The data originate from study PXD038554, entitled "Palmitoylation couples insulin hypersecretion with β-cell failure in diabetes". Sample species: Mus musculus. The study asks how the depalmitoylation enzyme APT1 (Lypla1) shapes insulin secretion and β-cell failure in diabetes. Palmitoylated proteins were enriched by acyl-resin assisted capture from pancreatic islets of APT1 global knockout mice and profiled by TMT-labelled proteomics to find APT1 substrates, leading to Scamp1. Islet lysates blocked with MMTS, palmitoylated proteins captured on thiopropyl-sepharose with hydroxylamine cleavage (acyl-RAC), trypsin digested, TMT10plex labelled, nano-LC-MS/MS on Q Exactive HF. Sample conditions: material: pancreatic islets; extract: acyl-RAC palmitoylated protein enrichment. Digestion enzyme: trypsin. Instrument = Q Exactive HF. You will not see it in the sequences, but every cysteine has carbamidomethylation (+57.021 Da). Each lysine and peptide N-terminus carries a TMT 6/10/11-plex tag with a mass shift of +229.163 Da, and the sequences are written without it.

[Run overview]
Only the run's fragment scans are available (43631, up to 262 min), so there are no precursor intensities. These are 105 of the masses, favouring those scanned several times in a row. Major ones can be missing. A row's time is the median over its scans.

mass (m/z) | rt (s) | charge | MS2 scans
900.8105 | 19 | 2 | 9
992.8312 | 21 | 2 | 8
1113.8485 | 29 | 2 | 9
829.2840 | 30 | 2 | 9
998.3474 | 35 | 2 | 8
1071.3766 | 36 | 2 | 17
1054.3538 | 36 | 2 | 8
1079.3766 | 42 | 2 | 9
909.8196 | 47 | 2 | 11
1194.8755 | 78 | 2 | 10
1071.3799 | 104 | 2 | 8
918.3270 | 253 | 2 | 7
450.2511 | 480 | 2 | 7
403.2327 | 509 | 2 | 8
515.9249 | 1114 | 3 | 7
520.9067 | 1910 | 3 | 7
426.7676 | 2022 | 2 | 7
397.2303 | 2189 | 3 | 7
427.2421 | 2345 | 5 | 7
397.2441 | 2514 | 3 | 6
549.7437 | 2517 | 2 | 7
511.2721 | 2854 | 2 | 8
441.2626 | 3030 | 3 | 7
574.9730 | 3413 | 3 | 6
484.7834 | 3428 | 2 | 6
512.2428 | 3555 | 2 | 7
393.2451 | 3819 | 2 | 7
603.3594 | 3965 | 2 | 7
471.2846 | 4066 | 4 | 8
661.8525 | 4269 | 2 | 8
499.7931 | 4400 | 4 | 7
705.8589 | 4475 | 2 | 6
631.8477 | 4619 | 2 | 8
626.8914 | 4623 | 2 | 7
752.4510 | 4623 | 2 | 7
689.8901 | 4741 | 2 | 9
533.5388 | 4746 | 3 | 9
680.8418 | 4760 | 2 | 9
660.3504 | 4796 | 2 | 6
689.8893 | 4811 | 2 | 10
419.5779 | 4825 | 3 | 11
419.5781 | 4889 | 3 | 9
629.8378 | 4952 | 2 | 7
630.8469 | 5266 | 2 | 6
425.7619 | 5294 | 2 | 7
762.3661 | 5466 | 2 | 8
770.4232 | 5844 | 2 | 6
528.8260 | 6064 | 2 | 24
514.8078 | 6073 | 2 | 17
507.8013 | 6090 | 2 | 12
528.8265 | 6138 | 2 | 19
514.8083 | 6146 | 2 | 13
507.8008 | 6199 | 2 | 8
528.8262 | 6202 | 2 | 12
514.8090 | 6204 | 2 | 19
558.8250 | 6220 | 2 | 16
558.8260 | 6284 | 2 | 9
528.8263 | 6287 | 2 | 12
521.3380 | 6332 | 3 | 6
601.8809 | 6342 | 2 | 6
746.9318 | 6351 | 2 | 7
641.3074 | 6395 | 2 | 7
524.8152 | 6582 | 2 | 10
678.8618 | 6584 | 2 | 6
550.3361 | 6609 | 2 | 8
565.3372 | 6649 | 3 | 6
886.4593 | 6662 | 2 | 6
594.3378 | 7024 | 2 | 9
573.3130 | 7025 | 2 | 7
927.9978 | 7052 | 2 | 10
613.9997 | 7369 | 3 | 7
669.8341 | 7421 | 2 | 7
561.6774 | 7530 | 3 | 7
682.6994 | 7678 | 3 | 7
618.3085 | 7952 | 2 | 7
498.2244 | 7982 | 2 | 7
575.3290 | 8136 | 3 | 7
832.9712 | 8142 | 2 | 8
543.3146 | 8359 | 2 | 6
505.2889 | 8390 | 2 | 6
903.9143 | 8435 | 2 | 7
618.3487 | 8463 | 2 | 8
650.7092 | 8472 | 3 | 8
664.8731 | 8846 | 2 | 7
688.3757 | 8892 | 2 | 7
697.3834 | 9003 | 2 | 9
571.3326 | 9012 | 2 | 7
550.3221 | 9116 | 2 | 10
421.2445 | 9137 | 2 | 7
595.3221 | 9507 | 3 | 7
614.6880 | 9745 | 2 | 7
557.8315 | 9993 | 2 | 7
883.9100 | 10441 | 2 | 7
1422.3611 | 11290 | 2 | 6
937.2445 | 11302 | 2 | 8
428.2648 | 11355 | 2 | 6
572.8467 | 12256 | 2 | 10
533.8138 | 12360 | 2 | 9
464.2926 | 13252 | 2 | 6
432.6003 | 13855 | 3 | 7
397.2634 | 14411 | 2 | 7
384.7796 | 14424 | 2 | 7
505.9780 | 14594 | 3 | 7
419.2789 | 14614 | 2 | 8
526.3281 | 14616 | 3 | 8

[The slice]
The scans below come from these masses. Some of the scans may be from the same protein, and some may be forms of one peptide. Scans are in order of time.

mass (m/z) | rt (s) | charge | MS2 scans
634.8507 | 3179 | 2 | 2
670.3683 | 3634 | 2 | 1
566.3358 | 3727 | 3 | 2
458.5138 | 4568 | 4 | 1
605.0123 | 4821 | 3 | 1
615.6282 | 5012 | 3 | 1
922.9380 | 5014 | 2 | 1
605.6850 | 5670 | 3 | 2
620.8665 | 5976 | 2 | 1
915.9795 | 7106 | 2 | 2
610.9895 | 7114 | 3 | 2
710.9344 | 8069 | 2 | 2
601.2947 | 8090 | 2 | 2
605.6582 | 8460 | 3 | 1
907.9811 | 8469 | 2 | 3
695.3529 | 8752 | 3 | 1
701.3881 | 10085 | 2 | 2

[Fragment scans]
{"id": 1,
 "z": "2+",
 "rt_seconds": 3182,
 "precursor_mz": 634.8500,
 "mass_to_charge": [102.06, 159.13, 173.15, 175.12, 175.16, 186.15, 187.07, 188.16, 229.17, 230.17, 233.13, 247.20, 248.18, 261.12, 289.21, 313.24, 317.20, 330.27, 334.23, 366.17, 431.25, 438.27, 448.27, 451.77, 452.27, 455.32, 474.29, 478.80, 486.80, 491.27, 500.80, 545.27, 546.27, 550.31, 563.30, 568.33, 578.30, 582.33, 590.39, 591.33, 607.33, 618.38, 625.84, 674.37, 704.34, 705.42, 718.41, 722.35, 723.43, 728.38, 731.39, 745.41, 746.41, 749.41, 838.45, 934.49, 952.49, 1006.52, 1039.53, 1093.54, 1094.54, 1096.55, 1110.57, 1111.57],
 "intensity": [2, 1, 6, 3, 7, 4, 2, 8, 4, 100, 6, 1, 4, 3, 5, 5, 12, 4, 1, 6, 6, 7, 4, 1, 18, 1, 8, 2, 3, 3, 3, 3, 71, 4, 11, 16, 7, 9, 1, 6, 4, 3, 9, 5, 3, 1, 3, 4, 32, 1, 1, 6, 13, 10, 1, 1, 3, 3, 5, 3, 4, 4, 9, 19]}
Ion assignments: cleaved tag (230.17); a(1) (289.21); b(1) (317.20); y(3) (366.17); b(2) (431.25); b(4)^2+ (452.27); b(5)^2+ (500.80); b(3) (546.27); b(6)^2+ (582.33); internal-KPY (618.38); p-H2O^2+ (625.84); y(4)-H2O (705.42); y(4) (723.43); y(5) (838.45); y(6)-H2O (934.49); y(6) (952.49)
Likeliest peptide: SNDKPYS, probability 99%

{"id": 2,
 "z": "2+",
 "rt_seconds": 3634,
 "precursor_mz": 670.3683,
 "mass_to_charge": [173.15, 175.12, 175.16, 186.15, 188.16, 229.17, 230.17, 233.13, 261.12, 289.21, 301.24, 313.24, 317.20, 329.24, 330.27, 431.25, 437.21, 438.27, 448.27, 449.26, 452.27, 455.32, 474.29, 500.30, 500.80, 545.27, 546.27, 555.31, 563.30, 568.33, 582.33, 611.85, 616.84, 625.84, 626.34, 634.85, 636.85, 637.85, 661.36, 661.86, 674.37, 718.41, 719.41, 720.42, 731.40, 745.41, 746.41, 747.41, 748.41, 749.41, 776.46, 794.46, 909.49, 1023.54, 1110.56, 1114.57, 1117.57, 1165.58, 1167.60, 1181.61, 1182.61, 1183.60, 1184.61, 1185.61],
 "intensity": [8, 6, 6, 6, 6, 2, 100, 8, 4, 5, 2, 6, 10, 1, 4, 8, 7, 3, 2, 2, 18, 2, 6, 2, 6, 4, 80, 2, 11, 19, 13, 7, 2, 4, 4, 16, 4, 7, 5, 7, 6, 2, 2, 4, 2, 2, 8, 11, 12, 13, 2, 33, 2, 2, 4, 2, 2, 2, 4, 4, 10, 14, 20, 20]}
Relative to scan 1, the neutral mass is about 71.04 Da heavier. Shared peaks include scan 1's b(1), b(2), b(3), b(4)^2+, b(5)^2+ and b(6)^2+. Moved by the same mass: scan 1's y(3) to 437.21 (y(4) here), y(4) to 794.46 (y(5) here), y(5) to 909.49 (y(6) here), y(6) to 1023.54 (y(7) here).
Ion assignments: cleaved tag (230.17); a(1) (289.21); b(1) (317.20); b(2) (431.25); y(4) (437.21); b(4)^2+ (452.27); b(5)^2+ (500.80); b(3) (546.27); b(6)^2+ (582.33); b(7)-H2O^2+ (616.84); b(7)^2+ (625.84); b(7)^2+ isotope (626.34); p-H2O^2+ (661.36); p-NH3^2+ (661.86); y(5)-H2O (776.46); y(5) (794.46); y(6) (909.49); y(7) (1023.54)
Likeliest peptide: SNDKPYSA, probability 99%

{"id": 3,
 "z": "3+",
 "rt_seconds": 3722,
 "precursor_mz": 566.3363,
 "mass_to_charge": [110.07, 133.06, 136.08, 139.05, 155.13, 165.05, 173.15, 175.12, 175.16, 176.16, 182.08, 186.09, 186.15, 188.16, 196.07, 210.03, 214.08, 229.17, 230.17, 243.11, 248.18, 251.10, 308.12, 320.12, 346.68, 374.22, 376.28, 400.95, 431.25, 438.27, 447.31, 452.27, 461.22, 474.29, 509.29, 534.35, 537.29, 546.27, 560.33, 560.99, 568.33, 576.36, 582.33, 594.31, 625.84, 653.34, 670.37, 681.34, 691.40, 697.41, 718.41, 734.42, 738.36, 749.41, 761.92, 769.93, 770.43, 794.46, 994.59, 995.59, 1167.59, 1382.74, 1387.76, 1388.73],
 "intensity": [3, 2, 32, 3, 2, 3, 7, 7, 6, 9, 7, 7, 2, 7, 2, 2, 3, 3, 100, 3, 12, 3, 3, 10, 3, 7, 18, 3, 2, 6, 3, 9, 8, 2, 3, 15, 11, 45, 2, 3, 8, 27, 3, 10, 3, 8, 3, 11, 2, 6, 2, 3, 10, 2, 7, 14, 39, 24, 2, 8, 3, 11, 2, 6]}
Relative to scan 2, the neutral mass is about 357.27 Da heavier. The peaks in common include scan 2's b(2), b(3), b(4)^2+, b(6)^2+ and b(7)^2+. Moved by the same mass: that scan's y(4) to 794.46 (y(5) here).
Ion assignments: imm. Y (136.08); cleaved tag (230.17); y(1) (376.28); b(2) (431.25); y(2) (447.31); b(4)^2+ (452.27); y(3) (534.35); b(3) (546.27); p-H2O^3+ (560.33); y(6)^2+ (576.36); b(6)^2+ (582.33); b(7)^2+ (625.84); y(4) (697.41); y(5) (794.46)
Likeliest peptide: SNDKPYSAK, probability 99%

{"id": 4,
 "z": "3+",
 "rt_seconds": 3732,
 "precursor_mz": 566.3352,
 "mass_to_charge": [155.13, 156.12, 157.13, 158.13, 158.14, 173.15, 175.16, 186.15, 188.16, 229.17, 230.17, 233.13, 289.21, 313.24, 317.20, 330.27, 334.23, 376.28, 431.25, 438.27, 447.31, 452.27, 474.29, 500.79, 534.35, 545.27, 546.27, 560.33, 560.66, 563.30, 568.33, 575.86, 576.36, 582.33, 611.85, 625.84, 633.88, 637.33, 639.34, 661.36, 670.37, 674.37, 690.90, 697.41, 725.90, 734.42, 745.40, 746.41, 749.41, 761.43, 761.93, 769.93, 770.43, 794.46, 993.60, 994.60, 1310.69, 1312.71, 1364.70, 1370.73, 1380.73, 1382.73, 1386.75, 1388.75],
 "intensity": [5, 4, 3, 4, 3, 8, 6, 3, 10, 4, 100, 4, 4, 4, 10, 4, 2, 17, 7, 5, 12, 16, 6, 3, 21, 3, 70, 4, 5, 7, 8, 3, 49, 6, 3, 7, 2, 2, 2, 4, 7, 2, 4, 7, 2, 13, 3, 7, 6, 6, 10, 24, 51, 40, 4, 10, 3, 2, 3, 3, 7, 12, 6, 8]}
The same precursor as scan 3 and at about the same time. Recurring here: scan 3's b(6)^2+, b(7)^2+, y(1), y(2), y(3), y(4), y(5) and y(6)^2+.
Ion assignments: cleaved tag (230.17); a(1) (289.21); b(1) (317.20); y(1) (376.28); b(2) (431.25); y(2) (447.31); b(4)^2+ (452.27); b(5)^2+ (500.79); y(3) (534.35); b(3) (546.27); p-H2O^3+ (560.33); p-NH3^3+ (560.66); y(6)^2+ (576.36); b(6)^2+ (582.33); b(7)^2+ (625.84); y(7)^2+ (633.88); b(8)^2+ (661.36); y(8)^2+ (690.90); y(4) (697.41); y(5) (794.46)
Likeliest peptide: SNDKPYSAK, probability 99%

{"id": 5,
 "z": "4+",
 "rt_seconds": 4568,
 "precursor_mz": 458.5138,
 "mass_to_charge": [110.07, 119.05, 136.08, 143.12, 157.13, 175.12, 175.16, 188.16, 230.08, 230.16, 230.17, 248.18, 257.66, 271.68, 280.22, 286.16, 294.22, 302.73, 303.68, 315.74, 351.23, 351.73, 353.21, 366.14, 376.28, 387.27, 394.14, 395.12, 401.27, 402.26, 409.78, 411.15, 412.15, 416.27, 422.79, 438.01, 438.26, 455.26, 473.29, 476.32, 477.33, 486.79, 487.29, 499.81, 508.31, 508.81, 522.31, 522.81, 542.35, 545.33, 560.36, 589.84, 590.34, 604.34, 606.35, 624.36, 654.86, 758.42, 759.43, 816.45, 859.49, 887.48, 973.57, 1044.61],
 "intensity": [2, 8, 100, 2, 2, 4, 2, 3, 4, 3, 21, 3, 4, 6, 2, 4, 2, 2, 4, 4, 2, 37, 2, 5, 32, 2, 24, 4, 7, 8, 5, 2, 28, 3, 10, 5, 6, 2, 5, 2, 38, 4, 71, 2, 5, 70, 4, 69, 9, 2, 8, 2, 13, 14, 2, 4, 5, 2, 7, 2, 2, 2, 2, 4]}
Ion assignments: imm. Y (136.08); y(2)-H2O^2+ (230.16); cleaved tag (230.17); b(1)^2+ (294.22); y(3)-H2O^2+ (303.68); b(2)^2+ (351.73); y(1) (376.28); b(3)^2+ (401.27); y(2) (477.33); b(5)^2+ (487.29); b(6)^2+ (522.81); y(3)-CH4SO (560.36); b(7)^2+ (604.34); y(3)-H2O (606.35); y(3) (624.36); b(5) (973.57); b(6) (1044.61)
Likeliest peptide: KDVDGAYM(ox)TK, probability 99%

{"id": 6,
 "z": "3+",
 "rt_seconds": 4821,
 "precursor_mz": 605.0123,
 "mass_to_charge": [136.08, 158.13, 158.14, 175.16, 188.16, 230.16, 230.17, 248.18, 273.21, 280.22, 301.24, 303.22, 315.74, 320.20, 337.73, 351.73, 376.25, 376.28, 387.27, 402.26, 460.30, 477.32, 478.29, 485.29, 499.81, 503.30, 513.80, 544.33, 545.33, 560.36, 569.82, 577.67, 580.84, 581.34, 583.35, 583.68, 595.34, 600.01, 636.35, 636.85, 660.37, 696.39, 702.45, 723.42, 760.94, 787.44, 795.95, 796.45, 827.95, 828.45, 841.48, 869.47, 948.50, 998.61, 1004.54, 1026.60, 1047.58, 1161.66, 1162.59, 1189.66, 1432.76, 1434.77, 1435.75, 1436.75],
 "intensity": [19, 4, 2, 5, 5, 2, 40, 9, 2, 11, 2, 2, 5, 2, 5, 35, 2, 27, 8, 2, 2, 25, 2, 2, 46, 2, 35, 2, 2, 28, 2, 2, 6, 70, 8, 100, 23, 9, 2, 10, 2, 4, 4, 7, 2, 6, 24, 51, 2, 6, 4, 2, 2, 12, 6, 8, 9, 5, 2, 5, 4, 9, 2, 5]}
Relative to scan 5, the neutral mass is about 18.01 Da lighter. The peaks in common include that scan's b(2)^2+, y(1) and y(2). Shifted by that mass, divided by the ion's charge: scan 5's b(5)^2+ to 478.29, b(6) to 1026.60, b(6)^2+ to 513.80, b(7)^2+ to 595.34.
Ion assignments: imm. Y (136.08); y(2)-H2O^2+ (230.16); cleaved tag (230.17); b(2)^2+ (351.73); y(1) (376.28); y(2)-NH3 (460.30); y(2) (477.32); b(5)^2+ (478.29); b(6)^2+ (513.80); y(3)-CH4SO (560.36); p-CH4SO^3+ (583.68); b(7)^2+ (595.34); b(2) (702.45); y(4)-CH4SO (723.42); y(7)-CH4SO (948.50); a(6) (998.61); b(6) (1026.60); y(8)-CH4SO (1047.58); a(7) (1161.66); b(7) (1189.66)
Likeliest peptide: KDVD(-h2o)GAYM(ox)TK, probability 85%

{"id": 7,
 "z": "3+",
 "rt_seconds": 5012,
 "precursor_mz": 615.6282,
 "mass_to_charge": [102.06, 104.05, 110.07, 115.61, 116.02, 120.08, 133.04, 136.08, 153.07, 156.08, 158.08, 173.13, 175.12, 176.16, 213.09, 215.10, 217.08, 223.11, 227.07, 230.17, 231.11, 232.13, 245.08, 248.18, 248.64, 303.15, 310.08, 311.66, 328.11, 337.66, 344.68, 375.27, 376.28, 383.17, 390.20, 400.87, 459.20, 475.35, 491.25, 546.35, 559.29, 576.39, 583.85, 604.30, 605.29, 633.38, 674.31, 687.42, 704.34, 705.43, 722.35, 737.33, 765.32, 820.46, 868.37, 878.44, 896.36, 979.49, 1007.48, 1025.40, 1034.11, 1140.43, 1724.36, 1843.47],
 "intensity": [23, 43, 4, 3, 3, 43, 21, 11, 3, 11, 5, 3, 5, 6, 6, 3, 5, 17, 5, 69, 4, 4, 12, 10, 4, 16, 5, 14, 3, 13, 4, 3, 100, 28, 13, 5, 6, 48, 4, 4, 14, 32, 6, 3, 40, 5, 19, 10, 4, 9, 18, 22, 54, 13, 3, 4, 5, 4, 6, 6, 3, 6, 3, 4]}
Ion assignments: imm. E (102.06); imm. M (104.05); imm. C(cam) (133.04); internal-ED-CO (217.08); internal-ED-H2O (227.07); cleaved tag (230.17); internal-ED (245.08); y(1) (376.28); b(1) (390.20); y(2) (475.35); b(2) (491.25); y(3) (576.39); b(3) (605.29); y(4)-H2O (687.42); y(4) (705.43); a(4) (737.33); b(4) (765.32); y(5) (820.46); a(5) (868.37); b(5) (896.36); b(6) (1025.40); b(7) (1140.43)
Likeliest peptide: CTNCMEDETVK, probability 99%

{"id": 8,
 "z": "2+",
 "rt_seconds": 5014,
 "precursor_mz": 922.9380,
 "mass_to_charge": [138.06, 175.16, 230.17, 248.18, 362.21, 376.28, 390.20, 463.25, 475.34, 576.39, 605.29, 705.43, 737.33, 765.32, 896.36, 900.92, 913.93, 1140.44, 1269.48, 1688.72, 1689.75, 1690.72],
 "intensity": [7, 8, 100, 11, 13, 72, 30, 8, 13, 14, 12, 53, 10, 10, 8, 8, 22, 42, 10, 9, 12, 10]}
Same neutral mass as scan 7, at another charge and at about the same time. The peaks in common include scan 7's b(3), b(4), b(5), b(7), y(1), y(2), y(3) and y(4).
Ion assignments: cleaved tag (230.17); a(1) (362.21); y(1) (376.28); b(1) (390.20); a(2) (463.25); y(2) (475.34); y(3) (576.39); b(3) (605.29); y(4) (705.43); a(4) (737.33); b(4) (765.32); b(5) (896.36); p-H2O^2+ (913.93); b(7) (1140.44); b(8) (1269.48)
Likeliest peptide: CTNCMEDETVK, probability 99%

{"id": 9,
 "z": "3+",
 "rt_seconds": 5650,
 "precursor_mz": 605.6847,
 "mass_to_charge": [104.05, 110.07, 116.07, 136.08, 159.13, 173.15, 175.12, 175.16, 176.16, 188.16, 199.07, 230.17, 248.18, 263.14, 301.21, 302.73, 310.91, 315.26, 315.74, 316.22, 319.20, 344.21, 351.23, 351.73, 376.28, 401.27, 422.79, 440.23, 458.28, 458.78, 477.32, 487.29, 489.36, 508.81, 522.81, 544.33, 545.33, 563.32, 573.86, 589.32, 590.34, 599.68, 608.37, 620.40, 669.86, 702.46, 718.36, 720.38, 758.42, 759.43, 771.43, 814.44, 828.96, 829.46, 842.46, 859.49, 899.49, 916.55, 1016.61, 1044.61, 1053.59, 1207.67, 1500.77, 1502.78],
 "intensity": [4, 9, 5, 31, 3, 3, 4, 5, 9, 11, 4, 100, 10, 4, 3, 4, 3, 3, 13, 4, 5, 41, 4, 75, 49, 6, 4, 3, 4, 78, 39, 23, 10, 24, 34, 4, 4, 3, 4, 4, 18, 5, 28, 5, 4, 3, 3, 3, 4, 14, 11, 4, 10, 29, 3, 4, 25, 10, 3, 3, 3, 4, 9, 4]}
Relative to scan 5, the neutral mass is about 15.99 Da lighter. The peaks in common include that scan's b(2)^2+, b(3)^2+, b(5)^2+, b(6), b(6)^2+, y(1) and y(2). Moved by the same mass: scan 5's y(3) to 608.37.
Ion assignments: imm. M (104.05); imm. Y (136.08); cleaved tag (230.17); b(2)^2+ (351.73); y(1) (376.28); b(3)^2+ (401.27); b(4)^2+ (458.78); y(2) (477.32); b(5)^2+ (487.29); b(6)^2+ (522.81); p-H2O^3+ (599.68); y(3) (608.37); b(8)^2+ (669.86); b(2) (702.46); b(9)^2+ (720.38); y(4) (771.43); y(5) (842.46); y(6) (899.49); b(4) (916.55); b(6) (1044.61); b(7) (1207.67)
Likeliest peptide: KDVDGAYMTK, probability 99%

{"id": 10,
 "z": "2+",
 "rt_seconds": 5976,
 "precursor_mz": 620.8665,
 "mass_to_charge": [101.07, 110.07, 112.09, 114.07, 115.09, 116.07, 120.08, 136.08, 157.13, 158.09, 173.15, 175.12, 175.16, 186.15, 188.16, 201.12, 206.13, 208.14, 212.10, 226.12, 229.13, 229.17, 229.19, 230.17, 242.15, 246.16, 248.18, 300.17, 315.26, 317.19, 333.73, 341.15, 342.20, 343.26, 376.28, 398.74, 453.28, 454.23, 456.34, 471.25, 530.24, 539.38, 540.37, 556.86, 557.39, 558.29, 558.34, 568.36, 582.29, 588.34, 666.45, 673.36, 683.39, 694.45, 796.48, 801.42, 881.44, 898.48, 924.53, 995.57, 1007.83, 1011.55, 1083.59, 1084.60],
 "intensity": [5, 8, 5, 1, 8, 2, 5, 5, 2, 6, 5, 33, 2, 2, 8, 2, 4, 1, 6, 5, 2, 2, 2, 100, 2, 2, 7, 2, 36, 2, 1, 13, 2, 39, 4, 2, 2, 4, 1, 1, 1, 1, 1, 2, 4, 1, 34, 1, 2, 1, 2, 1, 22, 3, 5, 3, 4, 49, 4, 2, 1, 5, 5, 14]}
Ion assignments: imm. Q (101.07); imm. R-NH3 (112.09); y(1)-NH3 (158.09); y(1) (175.12); internal-PQ (226.12); y(2)-NH3 (229.13); cleaved tag (230.17); internal-LQ (242.15); y(2) (246.16); y(3)-NH3 (300.17); a(1) (315.26); y(3) (317.19); internal-PQD (341.15); b(1) (343.26); internal-PQDL (454.23); a(3) (540.37); y(5) (558.34); b(3) (568.36); internal-PQDLQ (582.29); y(6) (673.36); b(4) (683.39); b(5) (796.48); y(7) (801.42); y(8)-NH3 (881.44); y(8) (898.48); b(6) (924.53); b(7) (995.57)
Likeliest peptide: LPQDLQAAR, probability 99%

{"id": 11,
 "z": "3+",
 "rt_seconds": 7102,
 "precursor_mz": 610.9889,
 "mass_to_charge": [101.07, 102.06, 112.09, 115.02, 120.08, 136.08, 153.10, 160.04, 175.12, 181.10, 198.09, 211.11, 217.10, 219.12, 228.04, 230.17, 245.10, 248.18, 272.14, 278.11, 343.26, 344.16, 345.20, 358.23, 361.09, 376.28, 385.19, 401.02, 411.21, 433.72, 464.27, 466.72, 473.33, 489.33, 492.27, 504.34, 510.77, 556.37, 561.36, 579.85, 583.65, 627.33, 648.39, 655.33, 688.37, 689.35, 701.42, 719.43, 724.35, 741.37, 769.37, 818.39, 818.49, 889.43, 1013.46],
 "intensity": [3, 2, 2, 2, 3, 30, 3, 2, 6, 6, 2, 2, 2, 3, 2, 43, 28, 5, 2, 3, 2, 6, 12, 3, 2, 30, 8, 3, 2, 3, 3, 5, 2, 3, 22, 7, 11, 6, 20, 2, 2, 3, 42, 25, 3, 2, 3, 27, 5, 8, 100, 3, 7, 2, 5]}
Ion assignments: imm. Q (101.07); imm. F (120.08); imm. Y (136.08); internal-PM(ox)-CO (217.10); cleaved tag (230.17); internal-PM(ox) (245.10); internal-YN (278.11); internal-PM(ox)V (344.16); b(1) (345.20); y(1) (376.28); a(2) (464.27); b(2) (492.27); y(2) (504.34); y(3) (561.36); a(3) (627.33); y(4) (648.39); b(3) (655.33); y(5)-H2O (701.42); y(5) (719.43); a(4) (741.37); b(4) (769.37); y(6) (818.49); b(6) (1013.46)
Likeliest peptide: DFYNPM(ox)VASGQK, probability 99%

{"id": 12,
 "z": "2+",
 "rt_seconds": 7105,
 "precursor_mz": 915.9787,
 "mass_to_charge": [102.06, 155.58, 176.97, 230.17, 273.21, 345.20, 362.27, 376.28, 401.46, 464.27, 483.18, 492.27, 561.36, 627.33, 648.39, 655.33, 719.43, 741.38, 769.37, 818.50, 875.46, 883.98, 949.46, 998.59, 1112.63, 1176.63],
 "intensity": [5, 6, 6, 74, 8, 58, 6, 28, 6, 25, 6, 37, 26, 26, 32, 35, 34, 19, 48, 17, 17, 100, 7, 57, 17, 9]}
The same neutral mass as scan 11, at another charge and at about the same time. Recurring here: that scan's b(2), b(3), b(4), y(1), y(3), y(4), y(5) and y(6).
Ion assignments: cleaved tag (230.17); b(1) (345.20); y(1) (376.28); a(2) (464.27); b(2) (492.27); y(3) (561.36); a(3) (627.33); y(4) (648.39); b(3) (655.33); y(5) (719.43); a(4) (741.38); b(4) (769.37); y(6) (818.50); p-CH4SO^2+ (883.98); b(6)-CH4SO (949.46); y(8)-CH4SO (998.59); y(9)-CH4SO (1112.63); y(9) (1176.63)
Likeliest peptide: DFYNPM(ox)VASGQK, probability 99%

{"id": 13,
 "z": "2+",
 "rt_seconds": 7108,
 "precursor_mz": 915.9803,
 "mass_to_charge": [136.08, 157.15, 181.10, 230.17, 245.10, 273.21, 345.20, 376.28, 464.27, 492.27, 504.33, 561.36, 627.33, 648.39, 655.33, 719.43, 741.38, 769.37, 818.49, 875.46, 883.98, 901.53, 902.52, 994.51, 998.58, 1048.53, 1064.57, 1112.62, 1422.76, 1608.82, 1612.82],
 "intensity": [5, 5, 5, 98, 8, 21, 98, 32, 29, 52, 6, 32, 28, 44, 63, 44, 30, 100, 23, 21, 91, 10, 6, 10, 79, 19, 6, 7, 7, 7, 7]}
The same neutral mass as scan 11, at another charge and at about the same time. Shared peaks include that scan's b(3), b(4), y(1), y(2), y(3), y(4), y(5) and y(6).
Ion assignments: imm. Y (136.08); cleaved tag (230.17); internal-PM(ox) (245.10); b(1) (345.20); y(1) (376.28); a(2) (464.27); b(2) (492.27); y(2) (504.33); y(3) (561.36); a(3) (627.33); y(4) (648.39); b(3) (655.33); y(5) (719.43); a(4) (741.38); b(4) (769.37); y(6) (818.49); p-CH4SO^2+ (883.98); y(7)-CH4SO (901.53); y(8)-CH4SO (998.58); b(7)-CH4SO (1048.53); y(11)-CH4SO (1422.76)
Likeliest peptide: DFYNPM(ox)VASGQK, probability 99%

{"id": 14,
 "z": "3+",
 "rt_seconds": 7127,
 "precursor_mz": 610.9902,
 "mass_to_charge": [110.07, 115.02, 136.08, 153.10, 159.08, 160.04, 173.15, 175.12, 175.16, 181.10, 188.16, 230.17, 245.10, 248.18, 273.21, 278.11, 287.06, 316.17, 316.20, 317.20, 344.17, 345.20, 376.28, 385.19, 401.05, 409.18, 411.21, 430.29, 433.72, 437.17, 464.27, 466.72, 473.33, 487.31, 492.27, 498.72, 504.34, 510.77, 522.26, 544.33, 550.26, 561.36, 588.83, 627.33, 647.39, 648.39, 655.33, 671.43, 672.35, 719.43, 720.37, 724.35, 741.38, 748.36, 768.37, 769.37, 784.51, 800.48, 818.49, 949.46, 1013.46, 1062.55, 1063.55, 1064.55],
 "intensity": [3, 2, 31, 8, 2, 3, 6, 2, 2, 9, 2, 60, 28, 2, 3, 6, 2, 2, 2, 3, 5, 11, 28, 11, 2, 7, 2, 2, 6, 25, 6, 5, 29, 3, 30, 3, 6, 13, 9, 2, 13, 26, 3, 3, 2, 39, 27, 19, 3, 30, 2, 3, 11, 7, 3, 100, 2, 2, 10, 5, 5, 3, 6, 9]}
Same neutral mass as scan 13, at another charge and at about the same time. Shared peaks include that scan's b(3), b(4), y(1), y(2), y(3), y(4), y(5) and y(6).
Ion assignments: imm. Y (136.08); internal-AS (159.08); cleaved tag (230.17); internal-PM(ox) (245.10); internal-YN (278.11); a(1) (317.20); internal-PM(ox)V (344.17); b(1) (345.20); y(1) (376.28); a(2) (464.27); y(2)-NH3 (487.31); b(2) (492.27); y(2) (504.34); y(3)-NH3 (544.33); y(3) (561.36); a(3) (627.33); y(4) (648.39); b(3) (655.33); y(5) (719.43); a(4) (741.38); b(4) (769.37); y(6)-H2O (800.48); y(6) (818.49); b(6)-CH4SO (949.46); b(6) (1013.46)
Likeliest peptide: DFYNPM(ox)VASGQK, probability 99%

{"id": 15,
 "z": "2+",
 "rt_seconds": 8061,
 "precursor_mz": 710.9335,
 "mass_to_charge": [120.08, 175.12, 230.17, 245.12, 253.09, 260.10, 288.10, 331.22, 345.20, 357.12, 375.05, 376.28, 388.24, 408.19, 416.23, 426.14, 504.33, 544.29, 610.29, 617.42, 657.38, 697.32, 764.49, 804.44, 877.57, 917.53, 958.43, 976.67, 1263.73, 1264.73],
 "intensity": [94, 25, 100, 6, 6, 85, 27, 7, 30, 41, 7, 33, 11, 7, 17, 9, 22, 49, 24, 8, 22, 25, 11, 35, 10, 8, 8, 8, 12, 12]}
Ion assignments: imm. F (120.08); cleaved tag (230.17); b(1) (345.20); y(1) (376.28); a(2) (388.24); b(2) (416.23); y(2) (504.33); b(3) (544.29); y(3) (617.42); b(4) (657.38); y(4) (764.49); b(5) (804.44); y(5) (877.57); b(6) (917.53)
Likeliest peptide: DAQIFIQK, probability 80%; else DAQLFIQK, probability 20%
The I/L forms fit the peaks equally well.

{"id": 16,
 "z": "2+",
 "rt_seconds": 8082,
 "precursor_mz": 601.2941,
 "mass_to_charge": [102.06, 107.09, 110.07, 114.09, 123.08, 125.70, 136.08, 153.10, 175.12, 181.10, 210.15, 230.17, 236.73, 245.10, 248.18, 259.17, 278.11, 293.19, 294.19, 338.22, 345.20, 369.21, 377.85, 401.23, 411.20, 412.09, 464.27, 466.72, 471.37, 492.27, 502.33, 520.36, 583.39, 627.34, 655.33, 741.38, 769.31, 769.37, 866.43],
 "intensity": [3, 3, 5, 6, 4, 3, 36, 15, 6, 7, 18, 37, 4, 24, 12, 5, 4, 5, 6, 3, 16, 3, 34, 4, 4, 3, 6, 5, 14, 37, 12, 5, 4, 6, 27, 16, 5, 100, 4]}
Compared with scan 12, the neutral mass is about 629.37 Da lighter. The peaks in common include scan 12's b(1), b(2), b(3) and b(4).
Ion assignments: imm. Y (136.08); cleaved tag (230.17); internal-PM(ox) (245.10); internal-YN (278.11); b(1) (345.20); y(4)-CH4SO (369.21); a(2) (464.27); b(2) (492.27); a(3) (627.34); b(3) (655.33); a(4) (741.38); b(4) (769.37); b(5) (866.43)
Likeliest peptide: DFYNPM(ox)VA, probability 95%

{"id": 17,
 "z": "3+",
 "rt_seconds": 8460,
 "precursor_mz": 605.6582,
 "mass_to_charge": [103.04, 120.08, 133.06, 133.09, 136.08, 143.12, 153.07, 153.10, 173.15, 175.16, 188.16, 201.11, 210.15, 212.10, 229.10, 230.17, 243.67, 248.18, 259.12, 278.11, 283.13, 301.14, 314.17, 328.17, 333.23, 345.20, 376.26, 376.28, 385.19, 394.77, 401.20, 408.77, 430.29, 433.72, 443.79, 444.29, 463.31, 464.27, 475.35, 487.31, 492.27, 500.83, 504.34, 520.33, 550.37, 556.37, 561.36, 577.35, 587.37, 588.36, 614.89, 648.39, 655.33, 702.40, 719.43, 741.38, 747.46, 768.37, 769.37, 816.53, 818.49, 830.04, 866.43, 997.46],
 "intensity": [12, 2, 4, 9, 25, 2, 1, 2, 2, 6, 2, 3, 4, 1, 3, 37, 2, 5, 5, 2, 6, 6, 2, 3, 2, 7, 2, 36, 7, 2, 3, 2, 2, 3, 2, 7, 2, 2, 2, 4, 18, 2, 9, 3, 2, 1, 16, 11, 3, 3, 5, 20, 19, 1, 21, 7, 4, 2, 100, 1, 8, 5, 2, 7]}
Against scan 12, the neutral mass is about 15.99 Da lighter. Shared peaks include that scan's b(2), b(3), b(4), y(1), y(3), y(4), y(5) and y(6).
Ion assignments: imm. F (120.08); imm. Y (136.08); internal-PM-CO (201.11); internal-NP (212.10); internal-PM (229.10); cleaved tag (230.17); internal-YN (278.11); internal-PMV (328.17); b(1) (345.20); y(1) (376.28); a(2) (464.27); y(2)-NH3 (487.31); b(2) (492.27); y(2) (504.34); y(3) (561.36); y(4) (648.39); b(3) (655.33); y(5)-NH3 (702.40); y(5) (719.43); a(4) (741.38); b(4) (769.37); y(6) (818.49); b(5) (866.43); b(6) (997.46)
Likeliest peptide: DFYNPMVASGQK, probability 99%

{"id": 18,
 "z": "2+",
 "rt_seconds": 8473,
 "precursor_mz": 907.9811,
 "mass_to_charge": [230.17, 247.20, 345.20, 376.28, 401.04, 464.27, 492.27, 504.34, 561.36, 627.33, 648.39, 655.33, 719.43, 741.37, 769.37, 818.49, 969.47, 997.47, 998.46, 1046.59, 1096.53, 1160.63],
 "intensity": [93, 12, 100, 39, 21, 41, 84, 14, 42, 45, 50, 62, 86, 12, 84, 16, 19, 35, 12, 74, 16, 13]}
The same neutral mass as scan 17, in a different charge state and at about the same time. Shared peaks include scan 17's b(4), b(6), y(1), y(2), y(3), y(4), y(5) and y(6).
Ion assignments: cleaved tag (230.17); b(1) (345.20); y(1) (376.28); a(2) (464.27); b(2) (492.27); y(2) (504.34); y(3) (561.36); a(3) (627.33); y(4) (648.39); b(3) (655.33); y(5) (719.43); b(4) (769.37); y(6) (818.49); a(6) (969.47); b(6) (997.47); y(8) (1046.59); b(7) (1096.53); y(9) (1160.63)
Likeliest peptide: DFYNPMVASGQK, probability 99%

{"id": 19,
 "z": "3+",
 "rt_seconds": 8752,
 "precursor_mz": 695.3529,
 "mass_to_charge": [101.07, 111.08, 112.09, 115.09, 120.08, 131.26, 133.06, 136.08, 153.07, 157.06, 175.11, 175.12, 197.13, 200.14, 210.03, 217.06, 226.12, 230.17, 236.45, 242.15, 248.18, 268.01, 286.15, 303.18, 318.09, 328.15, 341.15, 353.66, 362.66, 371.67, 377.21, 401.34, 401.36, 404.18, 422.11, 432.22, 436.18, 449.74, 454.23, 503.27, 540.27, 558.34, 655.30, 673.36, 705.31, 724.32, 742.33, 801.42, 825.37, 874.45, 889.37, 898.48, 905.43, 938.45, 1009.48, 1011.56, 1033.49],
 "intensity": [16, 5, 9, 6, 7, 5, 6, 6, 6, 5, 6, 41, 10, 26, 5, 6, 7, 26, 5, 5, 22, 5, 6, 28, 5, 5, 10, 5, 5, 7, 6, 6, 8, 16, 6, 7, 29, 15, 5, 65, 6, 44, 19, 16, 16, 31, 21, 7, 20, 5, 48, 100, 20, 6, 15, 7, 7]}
Against scan 10, the neutral mass is about 843.32 Da heavier. The peaks in common include scan 10's y(1), y(5), y(6), y(7) and y(8).
Ion assignments: imm. Q (101.07); imm. R-NH3 (112.09); imm. Y (136.08); y(1) (175.12); internal-PQ (226.12); cleaved tag (230.17); internal-LQ (242.15); internal-PQD (341.15); b(1) (377.21); y(8)^2+ (449.74); internal-LPQD (454.23); b(2) (540.27); y(5) (558.34); b(3) (655.30); y(6) (673.36); b(4)-H2O (724.32); b(4) (742.33); y(7) (801.42); b(5)-CH4SO (825.37); b(5) (889.37); y(8) (898.48); b(6)-CH4SO (938.45); b(7)-CH4SO (1009.48); y(9) (1011.56)
Likeliest peptide: M(ox)YDSM(ox)LALPQDLQAAR, probability 99%

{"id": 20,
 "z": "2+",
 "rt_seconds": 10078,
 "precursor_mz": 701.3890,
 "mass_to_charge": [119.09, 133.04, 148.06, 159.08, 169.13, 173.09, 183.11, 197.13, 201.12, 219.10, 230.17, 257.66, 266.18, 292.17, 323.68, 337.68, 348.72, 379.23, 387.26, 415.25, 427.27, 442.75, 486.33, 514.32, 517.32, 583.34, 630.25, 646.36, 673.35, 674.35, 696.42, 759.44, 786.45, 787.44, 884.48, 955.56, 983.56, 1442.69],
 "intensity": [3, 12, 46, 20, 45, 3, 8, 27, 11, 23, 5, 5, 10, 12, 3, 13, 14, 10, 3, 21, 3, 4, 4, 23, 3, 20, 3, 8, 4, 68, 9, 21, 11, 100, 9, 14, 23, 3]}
Ion assignments: imm. C(cam) (133.04); y(1) (148.06); internal-SA (159.08); internal-PV-CO (169.13); internal-IS-H2O (183.11); internal-PV (197.13); internal-IS (201.12); y(2) (219.10); cleaved tag (230.17); a(2) (387.26); b(2) (415.25); a(3) (486.33); b(3) (514.32); a(4) (646.36); b(4) (674.35); a(5) (759.44); b(5) (787.44); b(6) (884.48); a(7) (955.56); b(7) (983.56)
Likeliest peptide: GQVCLPVISAE, probability 99%

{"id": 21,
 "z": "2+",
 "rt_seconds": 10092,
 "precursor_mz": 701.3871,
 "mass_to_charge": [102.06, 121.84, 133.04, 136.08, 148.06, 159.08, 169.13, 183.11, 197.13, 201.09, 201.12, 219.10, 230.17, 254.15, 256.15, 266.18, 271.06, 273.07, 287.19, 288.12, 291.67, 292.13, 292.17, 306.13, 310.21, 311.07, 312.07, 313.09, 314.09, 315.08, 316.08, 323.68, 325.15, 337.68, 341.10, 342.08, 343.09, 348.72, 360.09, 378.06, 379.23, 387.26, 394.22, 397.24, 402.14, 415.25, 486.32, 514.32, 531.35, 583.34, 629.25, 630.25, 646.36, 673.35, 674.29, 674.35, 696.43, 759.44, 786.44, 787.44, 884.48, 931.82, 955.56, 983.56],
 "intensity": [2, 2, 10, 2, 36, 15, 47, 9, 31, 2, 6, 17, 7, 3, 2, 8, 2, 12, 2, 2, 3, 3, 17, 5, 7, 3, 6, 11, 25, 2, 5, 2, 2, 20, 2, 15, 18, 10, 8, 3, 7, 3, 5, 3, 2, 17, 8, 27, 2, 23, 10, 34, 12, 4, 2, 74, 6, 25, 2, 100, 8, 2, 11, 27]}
Same precursor as scan 20 and at about the same time. The peaks in common include that scan's b(2), b(3), b(4), b(5), b(6), b(7), y(1) and y(2).
Ion assignments: imm. E (102.06); imm. C(cam) (133.04); y(1) (148.06); internal-SA (159.08); internal-PV-CO (169.13); internal-IS-H2O (183.11); internal-PV (197.13); y(2)-H2O (201.09); internal-IS (201.12); y(2) (219.10); cleaved tag (230.17); b(1) (287.19); y(3)-H2O (288.12); y(3) (306.13); internal-LPV (310.21); a(2) (387.26); b(2)-H2O (397.24); b(2) (415.25); a(3) (486.32); b(3) (514.32); a(4) (646.36); b(4) (674.35); a(5) (759.44); b(5) (787.44); b(6) (884.48); a(7) (955.56); b(7) (983.56)
Likeliest peptide: GQVCLPVISAE, probability 99%

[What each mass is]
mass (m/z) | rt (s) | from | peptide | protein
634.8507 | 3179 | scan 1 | SNDKPYS | Cldn4
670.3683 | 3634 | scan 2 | SNDKPYSA | Cldn4
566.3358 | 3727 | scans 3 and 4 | SNDKPYSAK | Cldn4
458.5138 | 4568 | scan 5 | KDVDGAYM(ox)TK | -
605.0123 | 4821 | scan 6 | KDVD(-h2o)GAYM(ox)TK | -
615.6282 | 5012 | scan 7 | CTNCMEDETVK | Cldn4
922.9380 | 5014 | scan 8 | CTNCMEDETVK | Cldn4
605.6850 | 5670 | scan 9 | KDVDGAYMTK | -
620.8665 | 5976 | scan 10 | LPQDLQAAR | Cldn4 (or a close relative)
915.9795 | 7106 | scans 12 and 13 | DFYNPM(ox)VASGQK | Cldn4
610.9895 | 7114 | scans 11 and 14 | DFYNPM(ox)VASGQK | Cldn4
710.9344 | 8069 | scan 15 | DAQIFIQK (I or L uncertain) | -
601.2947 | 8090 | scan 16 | DFYNPM(ox)VA | Cldn4
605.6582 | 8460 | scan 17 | DFYNPMVASGQK | Cldn4
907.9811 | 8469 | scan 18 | DFYNPMVASGQK | Cldn4
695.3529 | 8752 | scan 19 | M(ox)YDSM(ox)LALPQDLQAAR | Cldn4
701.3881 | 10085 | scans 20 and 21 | GQVCLPVISAE | Ube2l3

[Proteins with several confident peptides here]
- Scans 1, 2, 3, 4, 7, 8, 10, 11, 12, 13, 14, 16, 17, 18 and 19: 8 peptides of Claudin-4 (Cldn4, O35054). These scans cover residues 66-81, 104-114, 146-157 and 189-197 of its 210 residues. 1 of the peptides could also come from a close relative.